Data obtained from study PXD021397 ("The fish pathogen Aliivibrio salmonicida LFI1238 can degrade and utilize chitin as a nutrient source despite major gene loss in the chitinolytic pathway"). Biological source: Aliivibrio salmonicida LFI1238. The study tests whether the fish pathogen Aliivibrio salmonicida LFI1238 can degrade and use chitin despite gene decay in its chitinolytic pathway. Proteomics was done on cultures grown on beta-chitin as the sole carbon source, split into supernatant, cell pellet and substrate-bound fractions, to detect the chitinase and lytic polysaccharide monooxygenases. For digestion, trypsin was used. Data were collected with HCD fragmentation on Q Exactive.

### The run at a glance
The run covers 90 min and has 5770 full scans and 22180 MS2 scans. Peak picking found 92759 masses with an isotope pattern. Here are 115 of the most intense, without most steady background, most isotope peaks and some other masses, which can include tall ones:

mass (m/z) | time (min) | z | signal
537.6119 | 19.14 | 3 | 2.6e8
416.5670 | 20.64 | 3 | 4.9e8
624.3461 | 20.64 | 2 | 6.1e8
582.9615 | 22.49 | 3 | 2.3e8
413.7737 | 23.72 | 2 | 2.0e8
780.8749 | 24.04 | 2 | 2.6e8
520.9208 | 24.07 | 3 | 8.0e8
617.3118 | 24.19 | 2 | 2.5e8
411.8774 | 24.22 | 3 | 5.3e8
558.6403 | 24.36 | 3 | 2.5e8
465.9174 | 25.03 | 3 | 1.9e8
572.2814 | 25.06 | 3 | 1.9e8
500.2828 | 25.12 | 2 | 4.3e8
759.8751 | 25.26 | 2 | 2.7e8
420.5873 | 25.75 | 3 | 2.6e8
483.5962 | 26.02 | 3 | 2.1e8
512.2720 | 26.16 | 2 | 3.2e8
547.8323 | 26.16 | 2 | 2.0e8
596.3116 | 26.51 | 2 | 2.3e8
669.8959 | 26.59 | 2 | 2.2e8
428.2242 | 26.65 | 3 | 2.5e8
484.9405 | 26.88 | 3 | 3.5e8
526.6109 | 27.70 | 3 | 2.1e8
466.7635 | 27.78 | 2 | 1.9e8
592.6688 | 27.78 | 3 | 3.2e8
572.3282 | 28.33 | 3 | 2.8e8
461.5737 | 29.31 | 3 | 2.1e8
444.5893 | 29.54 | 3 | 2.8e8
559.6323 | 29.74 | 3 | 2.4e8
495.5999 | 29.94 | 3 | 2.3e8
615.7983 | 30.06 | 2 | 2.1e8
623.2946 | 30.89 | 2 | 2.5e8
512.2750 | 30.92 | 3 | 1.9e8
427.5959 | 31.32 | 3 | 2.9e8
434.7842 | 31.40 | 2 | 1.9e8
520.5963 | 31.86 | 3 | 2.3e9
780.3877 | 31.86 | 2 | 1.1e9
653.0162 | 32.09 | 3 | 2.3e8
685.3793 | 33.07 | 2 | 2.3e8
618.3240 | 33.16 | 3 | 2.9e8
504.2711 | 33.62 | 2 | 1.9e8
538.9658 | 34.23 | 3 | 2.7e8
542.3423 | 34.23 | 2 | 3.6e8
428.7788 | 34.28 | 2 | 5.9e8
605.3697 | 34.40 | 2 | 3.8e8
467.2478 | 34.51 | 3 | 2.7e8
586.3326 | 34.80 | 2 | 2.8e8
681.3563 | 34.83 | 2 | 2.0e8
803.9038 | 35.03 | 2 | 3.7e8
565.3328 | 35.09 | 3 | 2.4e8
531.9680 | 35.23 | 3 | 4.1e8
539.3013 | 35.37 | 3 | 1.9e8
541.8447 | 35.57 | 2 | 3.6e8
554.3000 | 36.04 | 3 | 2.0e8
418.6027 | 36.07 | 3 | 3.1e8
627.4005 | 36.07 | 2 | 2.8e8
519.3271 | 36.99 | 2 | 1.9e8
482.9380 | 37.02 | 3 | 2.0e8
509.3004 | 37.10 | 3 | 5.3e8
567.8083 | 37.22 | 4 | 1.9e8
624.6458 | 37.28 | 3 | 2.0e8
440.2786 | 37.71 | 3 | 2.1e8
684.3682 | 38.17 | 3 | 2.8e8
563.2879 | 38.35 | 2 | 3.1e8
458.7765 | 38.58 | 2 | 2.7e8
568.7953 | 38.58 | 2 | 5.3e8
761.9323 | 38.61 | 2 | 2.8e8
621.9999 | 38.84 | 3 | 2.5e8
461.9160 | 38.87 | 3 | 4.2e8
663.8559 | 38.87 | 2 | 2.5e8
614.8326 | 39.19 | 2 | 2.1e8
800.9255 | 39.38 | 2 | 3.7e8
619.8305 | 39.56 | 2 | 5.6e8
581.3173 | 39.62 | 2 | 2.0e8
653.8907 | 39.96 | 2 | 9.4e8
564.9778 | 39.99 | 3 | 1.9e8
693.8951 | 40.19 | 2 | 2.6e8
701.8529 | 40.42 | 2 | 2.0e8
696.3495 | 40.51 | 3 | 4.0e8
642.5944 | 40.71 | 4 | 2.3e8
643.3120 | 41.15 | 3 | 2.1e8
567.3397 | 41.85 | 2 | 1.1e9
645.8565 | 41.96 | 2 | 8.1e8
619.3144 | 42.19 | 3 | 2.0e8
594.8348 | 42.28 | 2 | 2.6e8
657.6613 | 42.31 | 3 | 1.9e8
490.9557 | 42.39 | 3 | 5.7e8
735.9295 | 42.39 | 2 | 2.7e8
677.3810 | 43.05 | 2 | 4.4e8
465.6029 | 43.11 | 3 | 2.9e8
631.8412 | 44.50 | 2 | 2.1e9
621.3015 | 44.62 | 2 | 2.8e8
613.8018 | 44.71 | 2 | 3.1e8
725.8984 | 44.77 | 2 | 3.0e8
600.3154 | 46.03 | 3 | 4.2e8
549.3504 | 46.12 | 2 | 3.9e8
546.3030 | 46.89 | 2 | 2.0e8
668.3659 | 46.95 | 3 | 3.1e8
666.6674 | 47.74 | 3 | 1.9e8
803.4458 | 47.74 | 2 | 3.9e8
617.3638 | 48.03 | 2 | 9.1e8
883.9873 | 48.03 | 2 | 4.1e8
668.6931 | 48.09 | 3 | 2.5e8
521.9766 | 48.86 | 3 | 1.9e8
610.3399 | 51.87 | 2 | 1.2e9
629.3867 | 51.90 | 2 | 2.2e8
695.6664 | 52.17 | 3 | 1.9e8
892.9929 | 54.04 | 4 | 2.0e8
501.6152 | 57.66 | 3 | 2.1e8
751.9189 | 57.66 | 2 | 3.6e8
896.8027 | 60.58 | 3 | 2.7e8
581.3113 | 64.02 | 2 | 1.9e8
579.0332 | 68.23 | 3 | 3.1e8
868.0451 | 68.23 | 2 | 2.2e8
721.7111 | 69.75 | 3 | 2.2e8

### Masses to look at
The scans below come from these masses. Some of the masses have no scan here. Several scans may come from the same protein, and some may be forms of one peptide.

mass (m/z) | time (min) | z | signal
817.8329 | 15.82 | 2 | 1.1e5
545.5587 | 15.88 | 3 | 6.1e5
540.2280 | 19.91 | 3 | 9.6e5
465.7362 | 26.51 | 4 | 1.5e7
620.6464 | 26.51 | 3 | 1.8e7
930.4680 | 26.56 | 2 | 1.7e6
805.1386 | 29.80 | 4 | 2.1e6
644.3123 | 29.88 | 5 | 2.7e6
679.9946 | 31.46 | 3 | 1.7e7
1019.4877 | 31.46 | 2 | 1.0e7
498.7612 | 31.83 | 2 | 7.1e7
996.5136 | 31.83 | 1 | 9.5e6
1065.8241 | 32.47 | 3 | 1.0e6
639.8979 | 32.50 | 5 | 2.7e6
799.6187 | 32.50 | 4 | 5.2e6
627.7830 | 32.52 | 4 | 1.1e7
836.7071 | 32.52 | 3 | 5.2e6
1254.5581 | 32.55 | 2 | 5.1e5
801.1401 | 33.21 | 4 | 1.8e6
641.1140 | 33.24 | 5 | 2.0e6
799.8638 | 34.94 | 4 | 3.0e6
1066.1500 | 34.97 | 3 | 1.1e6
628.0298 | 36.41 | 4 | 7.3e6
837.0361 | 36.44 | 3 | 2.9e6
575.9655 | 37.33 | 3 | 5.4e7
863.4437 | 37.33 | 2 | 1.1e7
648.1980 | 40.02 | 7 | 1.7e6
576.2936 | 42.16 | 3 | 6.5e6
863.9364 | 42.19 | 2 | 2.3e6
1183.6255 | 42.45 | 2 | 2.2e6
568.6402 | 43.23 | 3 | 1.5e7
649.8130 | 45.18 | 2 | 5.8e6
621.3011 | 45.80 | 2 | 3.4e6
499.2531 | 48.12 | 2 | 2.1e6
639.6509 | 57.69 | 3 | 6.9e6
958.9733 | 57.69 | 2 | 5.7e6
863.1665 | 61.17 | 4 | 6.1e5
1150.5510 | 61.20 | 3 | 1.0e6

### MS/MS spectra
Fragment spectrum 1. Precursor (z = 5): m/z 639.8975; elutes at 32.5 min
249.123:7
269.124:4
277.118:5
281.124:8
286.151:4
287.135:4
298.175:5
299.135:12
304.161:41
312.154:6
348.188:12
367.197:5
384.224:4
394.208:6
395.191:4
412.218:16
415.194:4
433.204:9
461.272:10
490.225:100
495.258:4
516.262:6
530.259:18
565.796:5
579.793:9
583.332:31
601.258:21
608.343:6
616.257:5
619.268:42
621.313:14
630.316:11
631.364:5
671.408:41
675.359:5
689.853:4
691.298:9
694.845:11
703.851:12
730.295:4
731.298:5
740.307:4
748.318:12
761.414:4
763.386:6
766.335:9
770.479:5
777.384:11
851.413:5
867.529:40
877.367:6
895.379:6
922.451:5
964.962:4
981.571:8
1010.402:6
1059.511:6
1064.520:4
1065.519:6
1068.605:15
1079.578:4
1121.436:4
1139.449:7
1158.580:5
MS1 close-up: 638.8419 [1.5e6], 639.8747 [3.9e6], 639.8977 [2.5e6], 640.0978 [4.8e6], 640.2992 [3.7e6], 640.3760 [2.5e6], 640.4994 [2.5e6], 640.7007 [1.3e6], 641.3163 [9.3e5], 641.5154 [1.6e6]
Match: ISETEKYAHVTFFFNGGKEDEFEGEER
Estimated probability: 0.99
Alternative assignments: none
From: 2,3-bisphosphoglycerate-independent phosphoglycerate mutase (gpmI, B6EHF5)
Interpreted peaks:
304.161: y2
433.204: y3
490.225: y4
619.268: y5
766.335: y6
895.379: y7
1010.402: y8
1139.449: y9
691.298: y12^2
748.318: y13^2
851.413: b7
922.451: b8
1059.511: b9
530.259: b9^2
1158.580: b10
579.793: b10^2
630.316: b11^2
703.851: b12^2
777.384: b13^2
964.962: b17^2
286.151: y2-H2O
287.135: y2-NH3
415.194: y3-H2O
601.258: y5-H2O
877.367: y7-H2O
1121.436: y9-H2O
312.154: b3-H2O
621.313: b11-H2O^2
694.845: b12-H2O^2
249.123: internal TF
277.118: internal EF
495.258: internal VTFF

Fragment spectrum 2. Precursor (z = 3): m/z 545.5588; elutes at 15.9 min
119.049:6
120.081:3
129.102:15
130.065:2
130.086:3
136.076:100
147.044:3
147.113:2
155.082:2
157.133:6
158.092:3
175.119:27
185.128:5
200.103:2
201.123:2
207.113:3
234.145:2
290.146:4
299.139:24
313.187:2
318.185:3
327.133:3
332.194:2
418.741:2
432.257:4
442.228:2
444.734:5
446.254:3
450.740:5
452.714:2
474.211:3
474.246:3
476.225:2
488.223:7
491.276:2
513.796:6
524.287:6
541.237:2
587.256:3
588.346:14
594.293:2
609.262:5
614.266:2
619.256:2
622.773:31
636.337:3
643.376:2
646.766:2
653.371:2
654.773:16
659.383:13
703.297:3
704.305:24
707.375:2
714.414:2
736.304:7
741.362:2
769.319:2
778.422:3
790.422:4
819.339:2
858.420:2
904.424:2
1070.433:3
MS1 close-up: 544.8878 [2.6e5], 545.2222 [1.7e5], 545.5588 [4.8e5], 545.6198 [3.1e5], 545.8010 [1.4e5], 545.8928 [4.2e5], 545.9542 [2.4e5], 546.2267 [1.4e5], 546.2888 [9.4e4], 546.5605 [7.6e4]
Match: YYAM(+15.99)DRDNNWDR
Estimated probability: 0.99
Alternative assignments: none
From: 2,3-bisphosphoglycerate-independent phosphoglycerate mutase (gpmI, B6EHF5)
Interpreted peaks:
175.119: y1
290.146: y2
476.225: y3
704.305: y5
819.339: y6
488.223: y7^2
619.256: y9^2
654.773: y10^2
736.304: y11^2
327.133: b2
158.092: y1-NH3
587.256: y9-CH4SO^2
622.773: y10-CH4SO^2
299.139: a2
136.076: Y immonium
Probable second peptide in the scan: RGM(+15.99)IKDQMAGVTGVR/3 at m/z 545.62, with y4 432.257, b4 474.246, y6 588.346, y7 659.383, y8 790.422

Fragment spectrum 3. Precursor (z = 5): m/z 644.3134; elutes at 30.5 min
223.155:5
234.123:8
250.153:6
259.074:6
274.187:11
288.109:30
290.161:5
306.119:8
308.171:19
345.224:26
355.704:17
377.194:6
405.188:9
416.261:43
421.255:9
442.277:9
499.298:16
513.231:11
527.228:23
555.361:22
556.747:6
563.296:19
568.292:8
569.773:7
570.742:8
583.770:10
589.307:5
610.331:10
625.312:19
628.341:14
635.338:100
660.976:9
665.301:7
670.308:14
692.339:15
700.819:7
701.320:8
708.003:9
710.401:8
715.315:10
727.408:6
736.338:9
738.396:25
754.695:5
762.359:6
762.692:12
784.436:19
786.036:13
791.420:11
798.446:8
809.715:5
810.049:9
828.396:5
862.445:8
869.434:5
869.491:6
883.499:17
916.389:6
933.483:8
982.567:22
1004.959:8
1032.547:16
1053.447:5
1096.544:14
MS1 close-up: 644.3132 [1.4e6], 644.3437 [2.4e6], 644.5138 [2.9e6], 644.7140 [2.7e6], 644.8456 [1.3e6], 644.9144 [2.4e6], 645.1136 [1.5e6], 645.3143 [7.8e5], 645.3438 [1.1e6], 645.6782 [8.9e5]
Match: AVHIM(+15.99)GLMSPGGVHSHEDHIYAAVEM(+15.99)AAVR
Estimated probability: 0.99
Alternative assignments: none
From: 2,3-bisphosphoglycerate-independent phosphoglycerate mutase (gpmI, B6EHF5)
Interpreted peaks:
274.187: y2
345.224: y3
416.261: y4
563.296: y5
692.339: y6
862.445: y8
933.483: y9
1096.544: y10
754.695: y21^3
308.171: b3
421.255: b4
568.292: b5
625.312: b6
738.396: b7
869.434: b8
1004.959: b19^2
670.308: b19^3
708.003: b20^3
762.359: b21^3
786.036: b22^3
809.715: b23^3
499.298: y5-CH4SO
628.341: y6-CH4SO
727.408: y7-CH4SO
798.446: y8-CH4SO
1032.547: y10-CH4SO
290.161: b3-H2O
710.401: a7
762.692: b21^3 13C
810.049: b23^3 13C

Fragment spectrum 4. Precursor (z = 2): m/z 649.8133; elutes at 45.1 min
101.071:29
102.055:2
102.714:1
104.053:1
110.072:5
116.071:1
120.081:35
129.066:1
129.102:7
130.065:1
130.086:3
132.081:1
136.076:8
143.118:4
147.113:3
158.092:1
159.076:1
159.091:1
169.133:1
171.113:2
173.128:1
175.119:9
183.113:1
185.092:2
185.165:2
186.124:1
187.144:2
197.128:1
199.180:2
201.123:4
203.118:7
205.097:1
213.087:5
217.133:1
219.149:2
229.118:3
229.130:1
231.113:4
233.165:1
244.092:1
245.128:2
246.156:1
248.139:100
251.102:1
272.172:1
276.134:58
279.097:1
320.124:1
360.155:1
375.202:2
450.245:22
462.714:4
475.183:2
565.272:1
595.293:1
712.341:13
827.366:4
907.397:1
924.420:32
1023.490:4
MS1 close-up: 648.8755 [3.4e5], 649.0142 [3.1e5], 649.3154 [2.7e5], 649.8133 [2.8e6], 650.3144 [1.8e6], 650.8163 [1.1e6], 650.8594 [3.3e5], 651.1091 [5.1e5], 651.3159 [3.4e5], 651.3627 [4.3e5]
Match: (+57.02)-AFVPDFDGFAR
Estimated probability: 0.85
Alternative assignments: none
From: 2,3-bisphosphoglycerate-independent phosphoglycerate mutase (gpmI, B6EHF5)
Interpreted peaks:
175.119: y1
246.156: y2
450.245: y4
565.272: y5
712.341: y6
827.366: y7
924.420: y8
462.714: y8^2
1023.490: y9
129.066: b1
276.134: b2
375.202: b3
158.092: y1-NH3
229.130: y2-NH3
907.397: y8-NH3
101.071: a1
248.139: a2
169.133: internal VP-CO
185.092: internal PD-CO
197.128: internal VP
205.097: internal GF
213.087: internal PD
320.124: internal FDG
360.155: internal PDF
475.183: internal PDFD
120.081: F immonium

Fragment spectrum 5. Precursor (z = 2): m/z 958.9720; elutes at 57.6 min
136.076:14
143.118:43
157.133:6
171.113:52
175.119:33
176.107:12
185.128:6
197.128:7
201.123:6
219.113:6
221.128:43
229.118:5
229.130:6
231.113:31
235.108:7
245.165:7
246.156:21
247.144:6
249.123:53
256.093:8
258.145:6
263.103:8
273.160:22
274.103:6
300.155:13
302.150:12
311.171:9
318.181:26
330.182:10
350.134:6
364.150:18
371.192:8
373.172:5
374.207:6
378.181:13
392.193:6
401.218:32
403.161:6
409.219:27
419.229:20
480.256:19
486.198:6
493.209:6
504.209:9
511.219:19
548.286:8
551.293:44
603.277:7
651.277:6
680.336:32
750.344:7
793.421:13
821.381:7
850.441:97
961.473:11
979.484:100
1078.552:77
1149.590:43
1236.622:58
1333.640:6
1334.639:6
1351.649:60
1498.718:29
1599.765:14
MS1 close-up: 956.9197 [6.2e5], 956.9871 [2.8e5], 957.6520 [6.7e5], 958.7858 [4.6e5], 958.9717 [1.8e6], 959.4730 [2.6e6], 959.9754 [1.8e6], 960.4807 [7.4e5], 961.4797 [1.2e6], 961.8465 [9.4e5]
Match: AVFTFDSAVEGLEAAYAR
Estimated probability: 0.99
Alternative assignments: none
From: 2,3-bisphosphoglycerate-independent phosphoglycerate mutase (gpmI, B6EHF5)
Interpreted peaks:
175.119: y1
246.156: y2
409.219: y3
480.256: y4
551.293: y5
680.336: y6
793.421: y7
850.441: y8
979.484: y9
1078.552: y10
1149.590: y11
1236.622: y12
1351.649: y13
1498.718: y14
1599.765: y15
171.113: b2
318.181: b3
419.229: b4
229.130: y2-NH3
392.193: y3-NH3
961.473: y9-H2O
1333.640: y13-H2O
401.218: b4-H2O
548.286: b5-H2O
750.344: b7-H2O
821.381: b8-H2O
143.118: a2
201.123: internal VE-CO
221.128: internal FT-CO
229.118: internal VE
231.113: internal FT-H2O
235.108: internal AY
247.144: internal VF
249.123: internal FT
256.093: internal DSA-H2O
258.145: internal SAV
263.103: internal FD
274.103: internal DSA
300.155: internal AVE
350.134: internal FDS
364.150: internal TFD
371.192: internal GLEA
373.172: internal DSAV
511.219: internal FTFD
136.076: Y immonium
1334.639: y13-H2O 13C

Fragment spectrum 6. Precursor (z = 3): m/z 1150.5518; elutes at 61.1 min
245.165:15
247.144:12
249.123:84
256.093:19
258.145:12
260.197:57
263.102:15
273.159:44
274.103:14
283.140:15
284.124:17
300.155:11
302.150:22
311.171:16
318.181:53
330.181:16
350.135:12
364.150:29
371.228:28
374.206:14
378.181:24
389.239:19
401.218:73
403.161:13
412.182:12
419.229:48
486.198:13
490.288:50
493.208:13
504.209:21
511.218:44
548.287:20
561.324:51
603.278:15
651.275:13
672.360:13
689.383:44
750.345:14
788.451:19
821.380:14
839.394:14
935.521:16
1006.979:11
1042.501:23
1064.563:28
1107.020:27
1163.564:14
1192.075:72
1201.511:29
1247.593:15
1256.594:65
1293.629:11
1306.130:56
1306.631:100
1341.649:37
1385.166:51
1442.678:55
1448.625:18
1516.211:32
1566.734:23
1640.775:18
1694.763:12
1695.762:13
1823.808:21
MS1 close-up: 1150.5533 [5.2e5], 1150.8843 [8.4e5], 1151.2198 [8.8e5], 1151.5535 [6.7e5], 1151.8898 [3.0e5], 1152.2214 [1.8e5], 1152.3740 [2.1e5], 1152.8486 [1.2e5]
Match: AVFTFDSAVEGLEAAYAREENDEFVQATEIK
Estimated probability: 0.99
Alternative assignments: none
From: 2,3-bisphosphoglycerate-independent phosphoglycerate mutase (gpmI, B6EHF5)
Interpreted peaks:
260.197: y2
389.239: y3
490.288: y4
561.324: y5
689.383: y6
788.451: y7
935.521: y8
1064.563: y9
1293.629: y11
1006.979: y17^2
1042.501: y18^2
1107.020: y19^2
1163.564: y20^2
1192.075: y21^2
1256.594: y22^2
1306.130: y23^2
1341.649: y24^2
1385.166: y25^2
1442.678: y26^2
1516.211: y27^2
1566.734: y28^2
318.181: b3
419.229: b4
839.394: b8
371.228: y3-H2O
672.360: y6-NH3
1247.593: y22-H2O^2
401.218: b4-H2O
548.287: b5-H2O
750.345: b7-H2O
821.380: b8-H2O
247.144: internal VF
249.123: internal FT
256.093: internal DSA-H2O
258.145: internal SAV
263.102: internal FD
274.103: internal DSA
300.155: internal AVE
350.135: internal FDS
364.150: internal TFD
511.218: internal FTFD
1306.631: y23^2 13C

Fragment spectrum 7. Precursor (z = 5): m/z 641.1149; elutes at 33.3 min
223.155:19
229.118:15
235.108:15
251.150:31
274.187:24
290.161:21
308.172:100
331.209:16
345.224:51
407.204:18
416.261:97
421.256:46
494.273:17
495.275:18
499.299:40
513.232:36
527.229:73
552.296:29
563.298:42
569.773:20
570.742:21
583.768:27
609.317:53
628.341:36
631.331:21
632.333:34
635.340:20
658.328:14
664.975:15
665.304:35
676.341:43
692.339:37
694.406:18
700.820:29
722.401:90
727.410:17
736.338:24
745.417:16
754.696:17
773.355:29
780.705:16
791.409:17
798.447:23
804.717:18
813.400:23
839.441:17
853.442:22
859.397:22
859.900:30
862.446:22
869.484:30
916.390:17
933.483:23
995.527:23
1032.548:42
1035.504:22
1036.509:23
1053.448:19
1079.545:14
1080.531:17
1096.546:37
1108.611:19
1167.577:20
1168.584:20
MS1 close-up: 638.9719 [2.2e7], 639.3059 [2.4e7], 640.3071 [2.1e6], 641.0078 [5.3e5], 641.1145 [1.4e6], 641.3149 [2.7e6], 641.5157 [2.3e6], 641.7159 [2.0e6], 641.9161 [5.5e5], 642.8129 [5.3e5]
Relative to scan 3, the neutral mass is about 15.99 Da lighter. Shared peaks include scan 3's y3, y4, y5, y6, y8, y9, y10 and y21^3. Shifted by that mass, divided by the ion's charge: that scan's b5 to 552.296, b6 to 609.317, b7 to 722.401, b8 to 853.442, b19^3 to 664.975.
Match: AVHIMGLMSPGGVHSHEDHIYAAVEM(+15.99)AAVR
Estimated probability: 0.99
Alternative assignments: none
From: 2,3-bisphosphoglycerate-independent phosphoglycerate mutase (gpmI, B6EHF5)
Interpreted peaks:
274.187: y2
345.224: y3
416.261: y4
563.298: y5
692.339: y6
791.409: y7
862.446: y8
933.483: y9
1096.546: y10
754.696: y21^3
308.172: b3
421.256: b4
552.296: b5
609.317: b6
722.401: b7
853.442: b8
664.975: b19^3
780.705: b22^3
499.299: y5-CH4SO
628.341: y6-CH4SO
727.410: y7-CH4SO
798.447: y8-CH4SO
869.484: y9-CH4SO
1032.548: y10-CH4SO
290.161: b3-H2O
694.406: a7
223.155: internal HI-CO
229.118: internal VE
235.108: internal YA
251.150: internal HI
665.304: b19^3 13C

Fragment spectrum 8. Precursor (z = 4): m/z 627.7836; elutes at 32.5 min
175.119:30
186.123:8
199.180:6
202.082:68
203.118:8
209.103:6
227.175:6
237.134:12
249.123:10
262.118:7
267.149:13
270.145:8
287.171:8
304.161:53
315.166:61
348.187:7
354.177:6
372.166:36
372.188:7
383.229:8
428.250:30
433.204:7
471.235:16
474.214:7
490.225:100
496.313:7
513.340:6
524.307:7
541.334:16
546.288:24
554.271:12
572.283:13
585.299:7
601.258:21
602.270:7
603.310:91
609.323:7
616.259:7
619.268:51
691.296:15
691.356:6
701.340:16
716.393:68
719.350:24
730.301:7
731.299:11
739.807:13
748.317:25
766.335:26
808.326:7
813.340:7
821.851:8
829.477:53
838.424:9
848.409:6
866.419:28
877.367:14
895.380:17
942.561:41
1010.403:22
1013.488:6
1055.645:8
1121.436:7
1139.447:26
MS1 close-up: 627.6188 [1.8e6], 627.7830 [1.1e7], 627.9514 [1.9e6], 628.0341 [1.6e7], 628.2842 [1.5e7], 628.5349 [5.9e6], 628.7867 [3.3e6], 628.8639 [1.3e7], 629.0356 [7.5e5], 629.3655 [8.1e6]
Relative to scan 1, the neutral mass is about 687.35 Da lighter. Shared peaks include that scan's y4, y5, y6, y7, y8, y9, y12^2 and y13^2. Shifted by that mass: scan 1's b9 to 372.166 (b3 here), b10 to 471.235 (b4 here).
Match: YAHVTFFFNGGKEDEFEGEER
Estimated probability: 0.99
Alternative assignments: none
From: 2,3-bisphosphoglycerate-independent phosphoglycerate mutase (gpmI, B6EHF5)
Interpreted peaks:
175.119: y1
304.161: y2
433.204: y3
490.225: y4
619.268: y5
766.335: y6
895.380: y7
1010.403: y8
1139.447: y9
691.296: y12^2
748.317: y13^2
821.851: y14^2
372.166: b3
471.235: b4
572.283: b5
719.350: b6
866.419: b7
1013.488: b8
601.258: y5-H2O
877.367: y7-H2O
1121.436: y9-H2O
739.807: y13-NH3^2
813.340: y14-NH3^2
554.271: b5-H2O
701.340: b6-H2O
848.409: b7-H2O
691.356: a6
838.424: a7
186.123: internal GK
209.103: internal AH
237.134: internal HV
249.123: internal TF
262.118: internal FN
315.166: internal GKE
372.188: internal GGKE

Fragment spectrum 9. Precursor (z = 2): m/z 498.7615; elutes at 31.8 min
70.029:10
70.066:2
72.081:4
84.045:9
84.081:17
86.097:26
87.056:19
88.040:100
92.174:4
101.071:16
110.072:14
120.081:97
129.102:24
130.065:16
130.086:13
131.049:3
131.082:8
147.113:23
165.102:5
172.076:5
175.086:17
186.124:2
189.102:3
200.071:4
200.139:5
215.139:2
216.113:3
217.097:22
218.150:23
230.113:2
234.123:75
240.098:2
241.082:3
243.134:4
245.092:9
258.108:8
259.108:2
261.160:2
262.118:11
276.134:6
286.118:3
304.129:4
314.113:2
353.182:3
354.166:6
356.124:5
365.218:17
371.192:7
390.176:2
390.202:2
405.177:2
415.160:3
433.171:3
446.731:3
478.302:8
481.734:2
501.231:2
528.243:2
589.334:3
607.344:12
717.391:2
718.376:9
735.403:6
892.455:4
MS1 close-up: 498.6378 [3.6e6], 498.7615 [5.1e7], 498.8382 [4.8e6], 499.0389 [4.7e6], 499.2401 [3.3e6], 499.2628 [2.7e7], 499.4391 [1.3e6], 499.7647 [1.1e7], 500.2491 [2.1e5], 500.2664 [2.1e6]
Match: NFQELFAK
Estimated probability: 0.99
Alternative assignments: none
From: 2,3-bisphosphoglycerate-independent phosphoglycerate mutase (gpmI, B6EHF5)
Interpreted peaks:
147.113: y1
218.150: y2
365.218: y3
478.302: y4
607.344: y5
735.403: y6
262.118: b2
390.176: b3
129.102: y1-H2O
130.086: y1-NH3
200.139: y2-H2O
589.334: y5-H2O
717.391: y6-H2O
718.376: y6-NH3
245.092: b2-NH3
87.056: a1
234.123: a2
215.139: internal EL-CO
230.113: internal QE-CO
240.098: internal QE-H2O
243.134: internal EL
258.108: internal QE
261.160: internal LF
276.134: internal FQ
353.182: internal QEL-H2O
371.192: internal QEL
390.202: internal ELF
405.177: internal FQE
84.045: E-H2O immonium
84.081: K-NH3 immonium
86.097: L/I immonium
101.071: Q immonium
120.081: F immonium

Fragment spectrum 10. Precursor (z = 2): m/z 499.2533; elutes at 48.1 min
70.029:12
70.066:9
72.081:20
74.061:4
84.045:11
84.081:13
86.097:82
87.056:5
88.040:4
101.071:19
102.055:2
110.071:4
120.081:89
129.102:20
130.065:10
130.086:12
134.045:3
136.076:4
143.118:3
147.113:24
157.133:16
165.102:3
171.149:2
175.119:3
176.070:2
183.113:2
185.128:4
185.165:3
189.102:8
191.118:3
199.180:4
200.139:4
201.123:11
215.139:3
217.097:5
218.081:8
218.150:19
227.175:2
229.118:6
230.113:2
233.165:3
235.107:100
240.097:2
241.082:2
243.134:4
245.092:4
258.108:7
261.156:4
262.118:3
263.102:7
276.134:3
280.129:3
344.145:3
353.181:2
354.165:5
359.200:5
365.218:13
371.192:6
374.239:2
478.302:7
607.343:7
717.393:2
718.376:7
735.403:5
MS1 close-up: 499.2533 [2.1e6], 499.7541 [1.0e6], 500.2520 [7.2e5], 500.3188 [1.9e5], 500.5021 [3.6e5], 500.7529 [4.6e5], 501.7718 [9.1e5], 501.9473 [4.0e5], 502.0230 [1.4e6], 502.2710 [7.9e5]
Relative to scan 9, this peptide measures about 0.98 Da heavier. The peaks in common include scan 9's y1, y2, y3, y4, y5 and y6. Shifted by that mass: scan 9's b2 to 263.102.
Match: N(+0.98)FQELFAK
Estimated probability: 0.98
Alternative assignments: none
From: 2,3-bisphosphoglycerate-independent phosphoglycerate mutase (gpmI, B6EHF5)
Interpreted peaks:
147.113: y1
218.150: y2
365.218: y3
478.302: y4
607.343: y5
735.403: y6
263.102: b2
129.102: y1-H2O
130.086: y1-NH3
200.139: y2-H2O
201.123: y2-NH3
717.393: y6-H2O
718.376: y6-NH3
359.200: y6-H2O^2
245.092: b2-H2O
88.040: a1
235.107: a2
215.139: internal EL-CO
230.113: internal QE-CO
240.097: internal QE-H2O
243.134: internal EL
258.108: internal QE
276.134: internal FQ
353.181: internal QEL-H2O
371.192: internal QEL
84.045: E-H2O immonium
84.081: K-NH3 immonium
86.097: L/I immonium
101.071: Q immonium
102.055: E immonium
120.081: F immonium

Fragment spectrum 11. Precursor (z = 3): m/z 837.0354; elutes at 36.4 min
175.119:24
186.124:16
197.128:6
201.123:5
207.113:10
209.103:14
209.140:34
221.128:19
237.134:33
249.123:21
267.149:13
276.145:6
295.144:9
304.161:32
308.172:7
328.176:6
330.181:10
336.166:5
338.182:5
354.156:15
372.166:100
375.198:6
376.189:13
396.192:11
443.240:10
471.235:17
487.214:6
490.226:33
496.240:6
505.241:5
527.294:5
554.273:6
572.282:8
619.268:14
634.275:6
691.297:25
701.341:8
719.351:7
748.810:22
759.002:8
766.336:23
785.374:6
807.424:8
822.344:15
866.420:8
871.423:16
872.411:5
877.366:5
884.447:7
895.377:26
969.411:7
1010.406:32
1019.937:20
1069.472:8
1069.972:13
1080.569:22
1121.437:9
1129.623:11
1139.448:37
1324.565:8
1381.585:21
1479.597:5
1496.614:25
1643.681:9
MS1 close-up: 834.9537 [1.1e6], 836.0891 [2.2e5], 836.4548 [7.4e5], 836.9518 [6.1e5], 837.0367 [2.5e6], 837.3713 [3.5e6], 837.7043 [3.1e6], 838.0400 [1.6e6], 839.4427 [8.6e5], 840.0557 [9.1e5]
Against scan 8, this peptide measures about 0.98 Da heavier. The peaks in common include scan 8's y2, y4, y5, y6, y7, y8, y9 and y12^2. Shifted by that mass, divided by the ion's charge: scan 8's y13^2 to 748.810, y14^2 to 822.344.
Match: YAHVTFFFN(+0.98)GGKEDEFEGEER
Estimated probability: 0.99
Alternative assignments: none
From: 2,3-bisphosphoglycerate-independent phosphoglycerate mutase (gpmI, B6EHF5)
Interpreted peaks:
175.119: y1
304.161: y2
490.226: y4
619.268: y5
766.336: y6
895.377: y7
1010.406: y8
1139.448: y9
634.275: y10^2
1324.565: y11
1381.585: y12
691.297: y12^2
1496.614: y13
748.810: y13^2
1643.681: y14
822.344: y14^2
969.411: y16^2
1019.937: y17^2
1069.472: y18^2
759.002: y19^3
372.166: b3
471.235: b4
572.282: b5
719.351: b6
866.420: b7
877.366: y7-H2O
1121.437: y9-H2O
1479.597: y13-NH3
354.156: b3-H2O
554.273: b5-H2O
701.341: b6-H2O
207.113: a2
443.240: a4
186.124: internal GK
201.123: internal VT
209.103: internal AH
209.140: internal HV-CO
221.128: internal TF-CO
237.134: internal HV
249.123: internal TF
267.149: internal FF-CO
295.144: internal FF
308.172: internal AHV
338.182: internal HVT
396.192: internal TFF
1069.972: y18^2 13C

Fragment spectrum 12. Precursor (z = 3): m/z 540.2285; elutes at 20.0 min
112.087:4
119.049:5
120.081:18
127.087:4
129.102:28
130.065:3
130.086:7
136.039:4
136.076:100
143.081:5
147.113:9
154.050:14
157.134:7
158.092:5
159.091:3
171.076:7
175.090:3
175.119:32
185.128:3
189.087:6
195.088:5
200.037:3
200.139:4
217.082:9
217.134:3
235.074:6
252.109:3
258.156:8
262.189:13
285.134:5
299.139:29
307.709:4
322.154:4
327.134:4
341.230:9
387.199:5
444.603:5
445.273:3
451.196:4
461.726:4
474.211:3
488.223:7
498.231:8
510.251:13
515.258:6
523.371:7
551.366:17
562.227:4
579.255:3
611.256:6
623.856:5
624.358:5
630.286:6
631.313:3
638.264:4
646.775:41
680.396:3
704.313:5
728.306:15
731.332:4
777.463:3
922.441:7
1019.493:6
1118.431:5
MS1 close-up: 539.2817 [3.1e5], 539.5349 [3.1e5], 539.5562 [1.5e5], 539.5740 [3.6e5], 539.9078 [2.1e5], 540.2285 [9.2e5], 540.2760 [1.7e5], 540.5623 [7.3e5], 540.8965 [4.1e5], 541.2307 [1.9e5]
Against scan 2, this peptide measures about 15.99 Da lighter. Shared peaks include scan 2's b2, y1, y5 and y7^2. Shifted by that mass, divided by the ion's charge: scan 2's y9^2 to 611.256, y10^2 to 646.775, y11^2 to 728.306.
Match: YYAMDRDNNWDR
Estimated probability: 0.99
Alternative assignments: none
From: 2,3-bisphosphoglycerate-independent phosphoglycerate mutase (gpmI, B6EHF5)
Interpreted peaks:
175.119: y1
704.313: y5
488.223: y7^2
611.256: y9^2
646.775: y10^2
728.306: y11^2
327.134: b2
158.092: y1-NH3
638.264: y10-NH3^2
299.139: a2
474.211: internal AMDR
112.087: R-NH3 immonium
136.076: Y immonium
159.091: W immonium
Probable second peptide in the scan: ALRPLPEKFHGLTDQEM(+15.99)R/4 at m/z 539.28, with b2 185.128, y2 322.154, b3 341.230, y3 451.196, b5 551.366, y4 579.255, b7 777.463

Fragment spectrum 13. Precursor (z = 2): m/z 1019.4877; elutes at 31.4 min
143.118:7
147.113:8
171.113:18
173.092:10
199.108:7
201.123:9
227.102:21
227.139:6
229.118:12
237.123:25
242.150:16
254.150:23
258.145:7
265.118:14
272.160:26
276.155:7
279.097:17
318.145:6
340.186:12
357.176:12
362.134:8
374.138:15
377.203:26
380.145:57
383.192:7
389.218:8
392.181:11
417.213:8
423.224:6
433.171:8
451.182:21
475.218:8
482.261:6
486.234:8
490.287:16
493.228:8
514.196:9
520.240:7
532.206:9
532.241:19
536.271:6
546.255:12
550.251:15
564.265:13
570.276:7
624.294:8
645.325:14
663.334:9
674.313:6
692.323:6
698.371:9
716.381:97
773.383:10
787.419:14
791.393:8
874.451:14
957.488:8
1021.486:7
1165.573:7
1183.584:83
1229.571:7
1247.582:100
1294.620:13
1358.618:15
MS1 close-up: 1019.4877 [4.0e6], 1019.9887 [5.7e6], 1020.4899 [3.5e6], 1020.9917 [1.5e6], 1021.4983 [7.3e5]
Match: VATYDLQPEM(+15.99)SAPELTEK
Estimated probability: 0.99
Alternative assignments: none
From: 2,3-bisphosphoglycerate-independent phosphoglycerate mutase (gpmI, B6EHF5)
Interpreted peaks:
147.113: y1
276.155: y2
377.203: y3
490.287: y4
716.381: y6
787.419: y7
874.451: y8
1021.486: y9
1247.582: y11
624.294: y11^2
171.113: b2
272.160: b3
550.251: b5
663.334: b6
791.393: b7
258.145: y2-H2O
698.371: y6-H2O
957.488: y9-CH4SO
1183.584: y11-CH4SO
1229.571: y11-H2O
1358.618: y12-NH3
254.150: b3-H2O
417.213: b4-H2O
532.241: b5-H2O
645.325: b6-H2O
773.383: b7-H2O
143.118: a2
173.092: internal AT
199.108: internal PE-CO
201.123: internal DL-CO
227.102: internal PE
229.118: internal DL
237.123: internal TY-CO
242.150: internal LQ
265.118: internal TY
279.097: internal YD
340.186: internal PEL
357.176: internal DLQ
362.134: internal TYD-H2O
374.138: internal PEM(+15.99)
380.145: internal TYD
392.181: internal YDL
451.182: internal ATYD
493.228: internal TYDL
520.240: internal YDLQ
532.206: internal PEM(+15.99)SA
570.276: internal PELTE

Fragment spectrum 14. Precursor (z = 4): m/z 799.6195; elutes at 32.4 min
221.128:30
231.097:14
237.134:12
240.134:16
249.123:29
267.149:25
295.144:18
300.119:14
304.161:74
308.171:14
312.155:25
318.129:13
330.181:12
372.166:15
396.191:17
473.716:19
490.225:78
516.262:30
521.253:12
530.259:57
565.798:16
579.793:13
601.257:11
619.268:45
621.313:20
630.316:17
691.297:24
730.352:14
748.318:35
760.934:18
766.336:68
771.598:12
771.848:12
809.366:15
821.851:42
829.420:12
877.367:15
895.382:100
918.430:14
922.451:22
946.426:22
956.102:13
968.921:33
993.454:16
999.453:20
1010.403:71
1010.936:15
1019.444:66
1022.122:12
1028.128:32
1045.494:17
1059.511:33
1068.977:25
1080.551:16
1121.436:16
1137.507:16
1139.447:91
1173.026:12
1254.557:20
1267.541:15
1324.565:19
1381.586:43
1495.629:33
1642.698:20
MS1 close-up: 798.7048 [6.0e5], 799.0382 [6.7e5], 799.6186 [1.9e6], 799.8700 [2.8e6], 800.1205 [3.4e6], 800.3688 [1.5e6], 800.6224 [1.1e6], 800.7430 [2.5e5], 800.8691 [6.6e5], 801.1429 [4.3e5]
The same neutral mass as scan 1, in a different charge state and at about the same time. Shared peaks include that scan's y4, y5, y6, y7, y8, y9, y12^2 and y13^2.
Match: ISETEKYAHVTFFFNGGKEDEFEGEER
Estimated probability: 0.99
Alternative assignments: none
From: 2,3-bisphosphoglycerate-independent phosphoglycerate mutase (gpmI, B6EHF5)
Interpreted peaks:
304.161: y2
490.225: y4
619.268: y5
766.336: y6
895.382: y7
1010.403: y8
1139.447: y9
1267.541: y10
1324.565: y11
1381.586: y12
691.297: y12^2
1495.629: y13
748.318: y13^2
1642.698: y14
821.851: y14^2
968.921: y16^2
1019.444: y17^2
1068.977: y18^2
1137.507: y19^2
1173.026: y20^2
1254.557: y21^2
956.102: y24^3
1028.128: y26^3
922.451: b8
1059.511: b9
530.259: b9^2
579.793: b10^2
630.316: b11^2
601.257: y5-H2O
877.367: y7-H2O
1121.436: y9-H2O
1010.936: y17-NH3^2
312.155: b3-H2O
521.253: b9-H2O^2
621.313: b11-H2O^2
221.128: internal TF-CO
231.097: internal ET
237.134: internal HV
249.123: internal TF
267.149: internal FF-CO
295.144: internal FF
300.119: internal SET-H2O
308.171: internal AHV
318.129: internal SET
372.166: internal YAH
396.191: internal TFF

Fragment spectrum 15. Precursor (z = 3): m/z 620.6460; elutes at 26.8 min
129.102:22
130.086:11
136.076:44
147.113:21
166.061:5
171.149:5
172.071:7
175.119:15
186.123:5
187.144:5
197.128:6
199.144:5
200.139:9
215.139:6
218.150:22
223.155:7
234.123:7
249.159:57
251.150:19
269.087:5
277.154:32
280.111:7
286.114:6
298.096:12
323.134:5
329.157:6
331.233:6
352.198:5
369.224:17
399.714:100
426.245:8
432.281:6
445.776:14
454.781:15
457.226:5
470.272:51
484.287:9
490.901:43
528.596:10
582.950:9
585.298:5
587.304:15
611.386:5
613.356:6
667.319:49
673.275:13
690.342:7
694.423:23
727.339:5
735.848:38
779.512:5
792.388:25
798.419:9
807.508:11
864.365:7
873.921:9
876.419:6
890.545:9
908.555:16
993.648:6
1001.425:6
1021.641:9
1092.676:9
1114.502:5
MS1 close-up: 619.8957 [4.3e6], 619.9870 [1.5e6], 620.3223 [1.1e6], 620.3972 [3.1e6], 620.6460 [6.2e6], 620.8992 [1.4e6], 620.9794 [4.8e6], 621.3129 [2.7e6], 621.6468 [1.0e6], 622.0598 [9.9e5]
Match: IYLHC(+57.02)FLDGRDTPPR
Estimated probability: 0.99
Alternative assignments: none
From: 2,3-bisphosphoglycerate-independent phosphoglycerate mutase (gpmI, B6EHF5)
Interpreted peaks:
175.119: y1
369.224: y3
470.272: y4
585.298: y5
798.419: y7
399.714: y7^2
457.226: y8^2
587.304: y10^2
667.319: y11^2
735.848: y12^2
490.901: y12^3
792.388: y13^2
528.596: y13^3
873.921: y14^2
582.950: y14^3
277.154: b2
352.198: y3-NH3
727.339: y12-NH3^2
249.159: a2
223.155: internal LH-CO
251.150: internal LH
298.096: internal HC(+57.02)
329.157: internal DGR
136.076: Y immonium

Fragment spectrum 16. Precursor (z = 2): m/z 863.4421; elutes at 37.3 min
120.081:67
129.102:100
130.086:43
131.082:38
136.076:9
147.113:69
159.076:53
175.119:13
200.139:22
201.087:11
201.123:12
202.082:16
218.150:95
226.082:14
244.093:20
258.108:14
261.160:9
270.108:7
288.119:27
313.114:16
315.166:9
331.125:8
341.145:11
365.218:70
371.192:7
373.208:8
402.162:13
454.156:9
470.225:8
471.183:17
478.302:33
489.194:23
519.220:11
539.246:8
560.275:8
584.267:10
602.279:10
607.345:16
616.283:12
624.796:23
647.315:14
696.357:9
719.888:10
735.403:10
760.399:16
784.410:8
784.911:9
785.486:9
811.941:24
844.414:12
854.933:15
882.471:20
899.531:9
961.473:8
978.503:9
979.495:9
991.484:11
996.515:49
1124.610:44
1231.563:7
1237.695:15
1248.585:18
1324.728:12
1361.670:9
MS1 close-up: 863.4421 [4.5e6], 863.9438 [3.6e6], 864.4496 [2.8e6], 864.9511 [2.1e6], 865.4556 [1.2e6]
Against scan 9, the neutral mass is about 729.36 Da heavier. The peaks in common include scan 9's y1, y2, y3, y4, y5 and y6. Shifted by that mass: that scan's b2 to 991.484 (b9 here).
Match: SAENSLKNFQELFAK
Estimated probability: 0.99
Alternative assignments: none
From: 2,3-bisphosphoglycerate-independent phosphoglycerate mutase (gpmI, B6EHF5)
Interpreted peaks:
147.113: y1
218.150: y2
365.218: y3
478.302: y4
607.345: y5
735.403: y6
882.471: y7
996.515: y8
1124.610: y9
1237.695: y10
1324.728: y11
719.888: y12^2
784.410: y13^2
159.076: b2
288.119: b3
402.162: b4
489.194: b5
602.279: b6
844.414: b8
991.484: b9
560.275: b10^2
1248.585: b11
624.796: b11^2
1361.670: b12
129.102: y1-H2O
130.086: y1-NH3
200.139: y2-H2O
201.123: y2-NH3
978.503: y8-H2O
979.495: y8-NH3
270.108: b3-H2O
471.183: b5-H2O
584.267: b6-H2O
1231.563: b11-NH3
616.283: b11-NH3^2
131.082: a2
854.933: precursor-NH3^2
201.087: internal AE
202.082: internal NS
226.082: internal EN-H2O
244.093: internal EN
258.108: internal QE
261.160: internal LF
313.114: internal ENS-H2O
315.166: internal NSL
331.125: internal ENS
371.192: internal QEL
519.220: internal NFQE
120.081: F immonium
784.911: y13^2 13C

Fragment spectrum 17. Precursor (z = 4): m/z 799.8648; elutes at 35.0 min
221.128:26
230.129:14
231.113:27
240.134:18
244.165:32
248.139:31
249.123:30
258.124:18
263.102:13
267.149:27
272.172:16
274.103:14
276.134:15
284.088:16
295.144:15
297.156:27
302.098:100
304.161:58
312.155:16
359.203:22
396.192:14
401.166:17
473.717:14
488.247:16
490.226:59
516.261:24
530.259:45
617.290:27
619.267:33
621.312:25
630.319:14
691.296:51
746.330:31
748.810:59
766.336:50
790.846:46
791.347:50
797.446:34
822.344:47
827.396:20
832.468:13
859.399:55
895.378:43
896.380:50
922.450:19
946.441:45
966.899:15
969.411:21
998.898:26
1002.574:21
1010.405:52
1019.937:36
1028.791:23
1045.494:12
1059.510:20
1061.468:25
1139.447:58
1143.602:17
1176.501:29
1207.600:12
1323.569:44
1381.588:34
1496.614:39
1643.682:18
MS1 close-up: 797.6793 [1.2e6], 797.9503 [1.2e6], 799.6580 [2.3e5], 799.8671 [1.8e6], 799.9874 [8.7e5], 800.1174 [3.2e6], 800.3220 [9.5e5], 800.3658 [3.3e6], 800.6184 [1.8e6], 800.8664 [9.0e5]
Against scan 1, the neutral mass is about 0.98 Da heavier. Shared peaks include that scan's y2, y4, y5, y6, y7, y8, y9 and y12^2. Moved by the same mass, divided by the ion's charge: that scan's y13^2 to 748.810.
Match: ISETEKYAHVTFFFN(+0.98)GGKEDEFEGEER
Estimated probability: 0.99
Alternative assignments: none
From: 2,3-bisphosphoglycerate-independent phosphoglycerate mutase (gpmI, B6EHF5)
Interpreted peaks:
304.161: y2
490.226: y4
619.267: y5
766.336: y6
895.378: y7
1010.405: y8
1139.447: y9
1381.588: y12
691.296: y12^2
1496.614: y13
748.810: y13^2
1643.682: y14
822.344: y14^2
969.411: y16^2
1019.937: y17^2
922.450: b8
1059.510: b9
530.259: b9^2
630.319: b11^2
312.155: b3-H2O
621.312: b11-H2O^2
221.128: internal TF-CO
231.113: internal TF-H2O
249.123: internal TF
263.102: internal FN(+0.98)
267.149: internal FF-CO
295.144: internal FF
396.192: internal TFF

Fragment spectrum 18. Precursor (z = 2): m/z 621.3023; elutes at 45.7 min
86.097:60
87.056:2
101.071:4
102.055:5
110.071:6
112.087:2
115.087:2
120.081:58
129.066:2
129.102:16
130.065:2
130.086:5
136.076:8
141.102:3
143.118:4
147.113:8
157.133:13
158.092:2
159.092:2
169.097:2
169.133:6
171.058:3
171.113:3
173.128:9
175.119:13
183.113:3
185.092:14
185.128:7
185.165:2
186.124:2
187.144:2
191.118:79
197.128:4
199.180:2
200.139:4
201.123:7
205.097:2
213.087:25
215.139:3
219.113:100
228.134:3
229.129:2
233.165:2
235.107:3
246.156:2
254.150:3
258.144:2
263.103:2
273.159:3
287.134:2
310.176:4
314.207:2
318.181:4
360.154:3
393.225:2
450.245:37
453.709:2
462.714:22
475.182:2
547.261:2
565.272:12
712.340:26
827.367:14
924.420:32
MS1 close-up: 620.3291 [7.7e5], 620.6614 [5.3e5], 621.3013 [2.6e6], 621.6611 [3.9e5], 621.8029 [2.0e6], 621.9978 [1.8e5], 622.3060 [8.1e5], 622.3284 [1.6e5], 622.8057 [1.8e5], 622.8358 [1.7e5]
Relative to scan 4, the neutral mass is about 57.02 Da lighter. The peaks in common include scan 4's y1, y2, y4, y5, y6, y7, y8 and y8^2. Moved by the same mass: scan 4's b2 to 219.113, b3 to 318.181.
Match: AFVPDFDGFAR
Estimated probability: 0.99
Alternative assignments: none
From: 2,3-bisphosphoglycerate-independent phosphoglycerate mutase (gpmI, B6EHF5)
Interpreted peaks:
175.119: y1
246.156: y2
393.225: y3
450.245: y4
565.272: y5
712.340: y6
827.367: y7
924.420: y8
462.714: y8^2
219.113: b2
318.181: b3
158.092: y1-NH3
229.129: y2-NH3
547.261: y5-H2O
453.709: y8-H2O^2
191.118: a2
169.133: internal VP-CO
185.092: internal PD-CO
197.128: internal VP
205.097: internal GF
213.087: internal PD
235.107: internal DF-CO
263.103: internal DF
360.154: internal PDF
475.182: internal PDFD
112.087: R-NH3 immonium
120.081: F immonium

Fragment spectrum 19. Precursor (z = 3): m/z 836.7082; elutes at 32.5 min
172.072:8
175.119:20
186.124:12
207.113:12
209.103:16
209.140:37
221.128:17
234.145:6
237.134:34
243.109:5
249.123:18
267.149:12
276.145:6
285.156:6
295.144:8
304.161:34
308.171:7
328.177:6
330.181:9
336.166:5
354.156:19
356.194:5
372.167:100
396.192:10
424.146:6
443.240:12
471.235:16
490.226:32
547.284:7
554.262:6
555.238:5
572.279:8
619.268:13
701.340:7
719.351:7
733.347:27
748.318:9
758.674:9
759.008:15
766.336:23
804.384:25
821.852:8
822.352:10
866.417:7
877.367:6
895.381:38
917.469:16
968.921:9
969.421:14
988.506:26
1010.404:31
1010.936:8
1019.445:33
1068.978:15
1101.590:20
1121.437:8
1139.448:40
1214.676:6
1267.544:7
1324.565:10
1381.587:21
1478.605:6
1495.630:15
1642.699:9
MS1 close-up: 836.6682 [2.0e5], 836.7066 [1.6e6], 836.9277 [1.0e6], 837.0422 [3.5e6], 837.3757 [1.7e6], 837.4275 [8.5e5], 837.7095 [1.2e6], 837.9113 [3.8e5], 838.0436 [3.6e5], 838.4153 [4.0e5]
The same neutral mass as scan 8, at another charge and at about the same time. The peaks in common include that scan's y4, y5, y6, y7, y8, y9, y13^2 and y14^2.
Match: YAHVTFFFNGGKEDEFEGEER
Estimated probability: 0.99
Alternative assignments: none
From: 2,3-bisphosphoglycerate-independent phosphoglycerate mutase (gpmI, B6EHF5)
Interpreted peaks:
175.119: y1
304.161: y2
490.226: y4
619.268: y5
766.336: y6
895.381: y7
1010.404: y8
1139.448: y9
1267.544: y10
1324.565: y11
1381.587: y12
1495.630: y13
748.318: y13^2
1642.699: y14
821.852: y14^2
968.921: y16^2
1019.445: y17^2
1068.978: y18^2
758.674: y19^3
372.167: b3
471.235: b4
572.279: b5
719.351: b6
866.417: b7
877.367: y7-H2O
1121.437: y9-H2O
1478.605: y13-NH3
1010.936: y17-NH3^2
354.156: b3-H2O
701.340: b6-H2O
207.113: a2
443.240: a4
172.072: internal NG
186.124: internal GK
209.103: internal AH
209.140: internal HV-CO
221.128: internal TF-CO
237.134: internal HV
249.123: internal TF
267.149: internal FF-CO
295.144: internal FF
308.171: internal AHV
396.192: internal TFF
759.008: y19^3 13C
822.352: y14^2 13C
969.421: y16^2 13C

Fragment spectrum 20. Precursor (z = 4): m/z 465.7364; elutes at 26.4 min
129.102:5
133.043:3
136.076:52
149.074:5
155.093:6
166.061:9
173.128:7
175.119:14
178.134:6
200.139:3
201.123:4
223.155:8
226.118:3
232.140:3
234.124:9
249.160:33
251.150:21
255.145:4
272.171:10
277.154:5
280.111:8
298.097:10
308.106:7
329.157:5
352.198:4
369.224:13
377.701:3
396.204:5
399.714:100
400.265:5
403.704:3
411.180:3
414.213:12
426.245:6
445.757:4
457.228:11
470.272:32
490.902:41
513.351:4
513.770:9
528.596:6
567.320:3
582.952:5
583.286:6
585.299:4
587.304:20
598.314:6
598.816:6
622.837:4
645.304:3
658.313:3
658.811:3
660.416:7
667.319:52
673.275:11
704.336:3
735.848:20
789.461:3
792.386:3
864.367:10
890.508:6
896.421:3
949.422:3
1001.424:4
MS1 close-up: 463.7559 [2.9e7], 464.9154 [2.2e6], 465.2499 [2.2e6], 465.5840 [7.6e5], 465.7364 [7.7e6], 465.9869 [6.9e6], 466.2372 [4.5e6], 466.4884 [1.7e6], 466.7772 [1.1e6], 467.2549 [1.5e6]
The same neutral mass as scan 15, at another charge and at about the same time. Recurring here: scan 15's y8^2, y10^2, y11^2, y12^2, y12^3, y13^2, y13^3 and y14^3.
Match: IYLHC(+57.02)FLDGRDTPPR
Estimated probability: 0.99
Alternative assignments: none
From: 2,3-bisphosphoglycerate-independent phosphoglycerate mutase (gpmI, B6EHF5)
Interpreted peaks:
175.119: y1
272.171: y2
369.224: y3
470.272: y4
585.299: y5
399.714: y7^2
457.228: y8^2
513.770: y9^2
587.304: y10^2
667.319: y11^2
735.848: y12^2
490.902: y12^3
792.386: y13^2
528.596: y13^3
582.952: y14^3
277.154: b2
255.145: y2-NH3
352.198: y3-NH3
896.421: y8-NH3
658.313: y11-H2O^2
658.811: y11-NH3^2
249.160: a2
223.155: internal LH-CO
251.150: internal LH
280.111: internal C(+57.02)F-CO
298.097: internal HC(+57.02)
308.106: internal C(+57.02)F
329.157: internal DGR
411.180: internal LHC(+57.02)
414.213: internal YLH
133.043: C(cam) immonium
136.076: Y immonium
583.286: y14^3 13C
Probable second peptide in the scan: MQGSVTEFLKPR/3 at m/z 464.92, with y3 400.265, y4 513.351, y5 660.416, y6 789.461, y7 890.508

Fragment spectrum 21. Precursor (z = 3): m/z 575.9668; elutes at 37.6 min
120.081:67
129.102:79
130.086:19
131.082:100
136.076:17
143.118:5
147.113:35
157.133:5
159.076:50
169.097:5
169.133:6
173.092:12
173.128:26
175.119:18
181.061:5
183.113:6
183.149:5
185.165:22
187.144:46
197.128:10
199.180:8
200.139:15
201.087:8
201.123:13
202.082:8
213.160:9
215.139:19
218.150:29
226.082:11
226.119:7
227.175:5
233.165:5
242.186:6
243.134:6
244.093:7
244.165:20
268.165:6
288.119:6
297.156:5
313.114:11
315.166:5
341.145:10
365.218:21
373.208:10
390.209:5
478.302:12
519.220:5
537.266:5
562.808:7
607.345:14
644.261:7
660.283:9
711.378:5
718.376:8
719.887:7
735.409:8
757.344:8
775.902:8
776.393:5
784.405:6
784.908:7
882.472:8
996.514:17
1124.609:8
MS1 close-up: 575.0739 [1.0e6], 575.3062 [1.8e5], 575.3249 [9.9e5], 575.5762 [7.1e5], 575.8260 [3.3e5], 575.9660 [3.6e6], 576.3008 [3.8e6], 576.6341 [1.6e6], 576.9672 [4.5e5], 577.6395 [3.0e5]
Same neutral mass as scan 16, in a different charge state and at about the same time. Recurring here: scan 16's y4, y5, y6, y7, y8, y9, y12^2 and y13^2.
Match: SAENSLKNFQELFAK
Estimated probability: 0.99
Alternative assignments: none
From: 2,3-bisphosphoglycerate-independent phosphoglycerate mutase (gpmI, B6EHF5)
Interpreted peaks:
147.113: y1
218.150: y2
365.218: y3
183.113: y3^2
478.302: y4
607.345: y5
735.409: y6
882.472: y7
996.514: y8
1124.609: y9
562.808: y9^2
719.887: y12^2
784.405: y13^2
159.076: b2
288.119: b3
129.102: y1-H2O
130.086: y1-NH3
200.139: y2-H2O
201.123: y2-NH3
718.376: y6-NH3
711.378: y12-NH3^2
775.902: y13-NH3^2
131.082: a2
173.092: internal AE-CO
201.087: internal AE
202.082: internal NS
215.139: internal EL-CO
226.082: internal EN-H2O
242.186: internal LK
243.134: internal EL
244.093: internal EN
297.156: internal NSL-H2O
315.166: internal NSL
519.220: internal NFQE
120.081: F immonium
784.908: y13^2 13C

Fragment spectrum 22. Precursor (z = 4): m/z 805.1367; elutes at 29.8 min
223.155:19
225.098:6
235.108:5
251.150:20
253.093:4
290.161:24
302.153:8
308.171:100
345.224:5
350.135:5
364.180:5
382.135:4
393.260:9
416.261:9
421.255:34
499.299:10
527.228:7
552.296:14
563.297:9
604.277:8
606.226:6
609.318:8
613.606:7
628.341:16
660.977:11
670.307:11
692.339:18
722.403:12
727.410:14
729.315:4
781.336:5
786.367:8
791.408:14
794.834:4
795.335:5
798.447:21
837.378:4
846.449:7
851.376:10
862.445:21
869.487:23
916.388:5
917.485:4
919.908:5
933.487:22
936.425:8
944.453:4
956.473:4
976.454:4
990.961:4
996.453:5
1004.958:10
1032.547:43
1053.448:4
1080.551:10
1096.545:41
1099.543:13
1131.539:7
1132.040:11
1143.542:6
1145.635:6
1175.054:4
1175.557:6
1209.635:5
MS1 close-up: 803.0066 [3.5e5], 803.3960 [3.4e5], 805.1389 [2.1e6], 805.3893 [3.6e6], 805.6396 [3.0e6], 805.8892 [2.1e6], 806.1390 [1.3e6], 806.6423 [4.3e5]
The same neutral mass as scan 3, at another charge. A modification may sit on another residue here, which would move the fragments between the two sites. The peaks in common include that scan's b19^3, y3, y4, y5, y6, y8, y9 and y10.
Match: AVHIMGLM(+15.99)SPGGVHSHEDHIYAAVEM(+15.99)AAVR
Estimated probability: 0.99
Alternative assignments: none
From: 2,3-bisphosphoglycerate-independent phosphoglycerate mutase (gpmI, B6EHF5)
Interpreted peaks:
345.224: y3
416.261: y4
563.297: y5
692.339: y6
791.408: y7
862.445: y8
933.487: y9
1096.545: y10
1209.635: y11
976.454: y17^2
1131.539: y21^2
1175.054: y22^2
308.171: b3
421.255: b4
552.296: b5
609.318: b6
722.403: b7
956.473: b9
936.425: b18^2
1004.958: b19^2
670.307: b19^3
499.299: y5-CH4SO
628.341: y6-CH4SO
727.410: y7-CH4SO
798.447: y8-CH4SO
869.487: y9-CH4SO
1032.547: y10-CH4SO
1145.635: y11-CH4SO
944.453: y17-CH4SO^2
1099.543: y21-CH4SO^2
290.161: b3-H2O
393.260: a4
223.155: internal HI-CO
225.098: internal HS
235.108: internal YA
251.150: internal HI
253.093: internal DH
302.153: internal IMG
382.135: internal HED
1132.040: y21^2 13C
1175.557: y22^2 13C

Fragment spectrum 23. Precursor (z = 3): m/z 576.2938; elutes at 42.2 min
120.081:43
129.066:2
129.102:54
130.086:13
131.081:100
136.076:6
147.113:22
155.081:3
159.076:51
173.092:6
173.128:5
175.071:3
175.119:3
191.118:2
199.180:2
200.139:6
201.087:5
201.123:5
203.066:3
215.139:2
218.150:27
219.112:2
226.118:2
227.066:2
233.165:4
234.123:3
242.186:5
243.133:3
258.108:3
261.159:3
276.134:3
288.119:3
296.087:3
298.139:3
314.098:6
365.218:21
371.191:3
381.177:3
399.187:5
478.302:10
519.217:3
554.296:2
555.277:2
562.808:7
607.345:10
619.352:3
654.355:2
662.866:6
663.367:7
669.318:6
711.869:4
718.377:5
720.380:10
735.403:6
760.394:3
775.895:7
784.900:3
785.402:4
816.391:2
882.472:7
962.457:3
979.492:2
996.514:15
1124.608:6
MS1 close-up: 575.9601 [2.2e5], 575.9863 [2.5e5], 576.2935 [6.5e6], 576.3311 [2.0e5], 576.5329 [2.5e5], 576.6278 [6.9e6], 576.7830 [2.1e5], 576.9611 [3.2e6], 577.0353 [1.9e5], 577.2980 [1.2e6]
Compared with scan 21, this peptide measures about 0.98 Da heavier. The peaks in common include that scan's y3, y4, y5, y6, y7, y8, y9 and y9^2. Moved by the same mass, divided by the ion's charge: scan 21's y12^2 to 720.380, y13^2 to 784.900.
Match: SAEN(+0.98)SLKNFQELFAK
Estimated probability: 0.99
Alternative assignments: none
From: 2,3-bisphosphoglycerate-independent phosphoglycerate mutase (gpmI, B6EHF5)
Interpreted peaks:
147.113: y1
218.150: y2
365.218: y3
478.302: y4
607.345: y5
735.403: y6
882.472: y7
996.514: y8
1124.608: y9
562.808: y9^2
619.352: y10^2
662.866: y11^2
720.380: y12^2
784.900: y13^2
159.076: b2
288.119: b3
129.102: y1-H2O
130.086: y1-NH3
200.139: y2-H2O
201.123: y2-NH3
718.377: y6-NH3
979.492: y8-NH3
554.296: y9-NH3^2
654.355: y11-NH3^2
711.869: y12-NH3^2
775.895: y13-H2O^2
131.081: a2
173.092: internal AE-CO
175.071: internal N(+0.98)S-CO
191.118: internal FA-CO
201.087: internal AE
203.066: internal N(+0.98)S
215.139: internal EL-CO
219.112: internal FA
233.165: internal LF-CO
242.186: internal LK
243.133: internal EL
258.108: internal QE
261.159: internal LF
276.134: internal FQ
371.191: internal QEL
519.217: internal NFQE
120.081: F immonium
663.367: y11^2 13C
785.402: y13^2 13C

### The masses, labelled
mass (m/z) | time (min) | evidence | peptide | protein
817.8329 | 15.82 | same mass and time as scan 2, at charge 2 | YYAM(+15.99)DRDNNWDR | gpmI
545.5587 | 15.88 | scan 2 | YYAM(+15.99)DRDNNWDR | gpmI
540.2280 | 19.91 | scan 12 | YYAMDRDNNWDR | gpmI
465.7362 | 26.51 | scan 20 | IYLHC(+57.02)FLDGRDTPPR | gpmI
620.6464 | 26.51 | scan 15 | IYLHC(+57.02)FLDGRDTPPR | gpmI
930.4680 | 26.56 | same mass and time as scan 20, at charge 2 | IYLHC(+57.02)FLDGRDTPPR | gpmI
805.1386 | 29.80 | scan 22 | AVHIMGLM(+15.99)SPGGVHSHEDHIYAAVEM(+15.99)AAVR | gpmI
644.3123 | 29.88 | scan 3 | AVHIM(+15.99)GLMSPGGVHSHEDHIYAAVEM(+15.99)AAVR | gpmI
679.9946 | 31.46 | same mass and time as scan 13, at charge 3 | VATYDLQPEM(+15.99)SAPELTEK | gpmI
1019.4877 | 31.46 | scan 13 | VATYDLQPEM(+15.99)SAPELTEK | gpmI
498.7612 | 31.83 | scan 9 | NFQELFAK | gpmI
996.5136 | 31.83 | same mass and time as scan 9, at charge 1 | NFQELFAK | gpmI
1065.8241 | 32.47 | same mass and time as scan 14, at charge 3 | ISETEKYAHVTFFFNGGKEDEFEGEER | gpmI
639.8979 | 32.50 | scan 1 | ISETEKYAHVTFFFNGGKEDEFEGEER | gpmI
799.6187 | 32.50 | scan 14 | ISETEKYAHVTFFFNGGKEDEFEGEER | gpmI
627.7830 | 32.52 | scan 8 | YAHVTFFFNGGKEDEFEGEER | gpmI
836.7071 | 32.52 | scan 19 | YAHVTFFFNGGKEDEFEGEER | gpmI
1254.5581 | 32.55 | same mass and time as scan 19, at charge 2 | YAHVTFFFNGGKEDEFEGEER | gpmI
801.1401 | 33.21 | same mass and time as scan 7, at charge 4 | AVHIMGLMSPGGVHSHEDHIYAAVEM(+15.99)AAVR | gpmI
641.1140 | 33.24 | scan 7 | AVHIMGLMSPGGVHSHEDHIYAAVEM(+15.99)AAVR | gpmI
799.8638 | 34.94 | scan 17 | ISETEKYAHVTFFFN(+0.98)GGKEDEFEGEER | gpmI
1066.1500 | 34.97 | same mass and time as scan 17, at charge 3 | ISETEKYAHVTFFFN(+0.98)GGKEDEFEGEER | gpmI
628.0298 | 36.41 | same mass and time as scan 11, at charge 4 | YAHVTFFFN(+0.98)GGKEDEFEGEER | gpmI
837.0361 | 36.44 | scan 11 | YAHVTFFFN(+0.98)GGKEDEFEGEER | gpmI
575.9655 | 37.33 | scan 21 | SAENSLKNFQELFAK | gpmI
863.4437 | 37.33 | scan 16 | SAENSLKNFQELFAK | gpmI
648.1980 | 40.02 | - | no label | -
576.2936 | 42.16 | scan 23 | SAEN(+0.98)SLKNFQELFAK | gpmI
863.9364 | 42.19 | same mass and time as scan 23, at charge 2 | SAEN(+0.98)SLKNFQELFAK | gpmI
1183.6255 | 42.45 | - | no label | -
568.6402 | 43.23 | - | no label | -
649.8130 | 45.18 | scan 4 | (+57.02)-AFVPDFDGFAR | gpmI
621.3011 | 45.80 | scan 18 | AFVPDFDGFAR | gpmI
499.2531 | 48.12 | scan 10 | N(+0.98)FQELFAK | gpmI
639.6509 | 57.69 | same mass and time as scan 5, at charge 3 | AVFTFDSAVEGLEAAYAR | gpmI
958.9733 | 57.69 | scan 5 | AVFTFDSAVEGLEAAYAR | gpmI
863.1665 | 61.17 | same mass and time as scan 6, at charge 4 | AVFTFDSAVEGLEAAYAREENDEFVQATEIK | gpmI
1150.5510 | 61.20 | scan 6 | AVFTFDSAVEGLEAAYAREENDEFVQATEIK | gpmI

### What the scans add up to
- Scans 1, 2, 3, 4, 5, 6, 7, 8, 9, 10, 11, 12, 13, 14, 15, 16, 17, 18, 19, 20, 21, 22 and 23: 11 peptides of 2,3-bisphosphoglycerate-independent phosphoglycerate mutase (gpmI, B6EHF5). These scans cover residues 117-146, 151-180, 193-204, 217-247, 278-288, 335-361 and 369-386 of its 516 residues.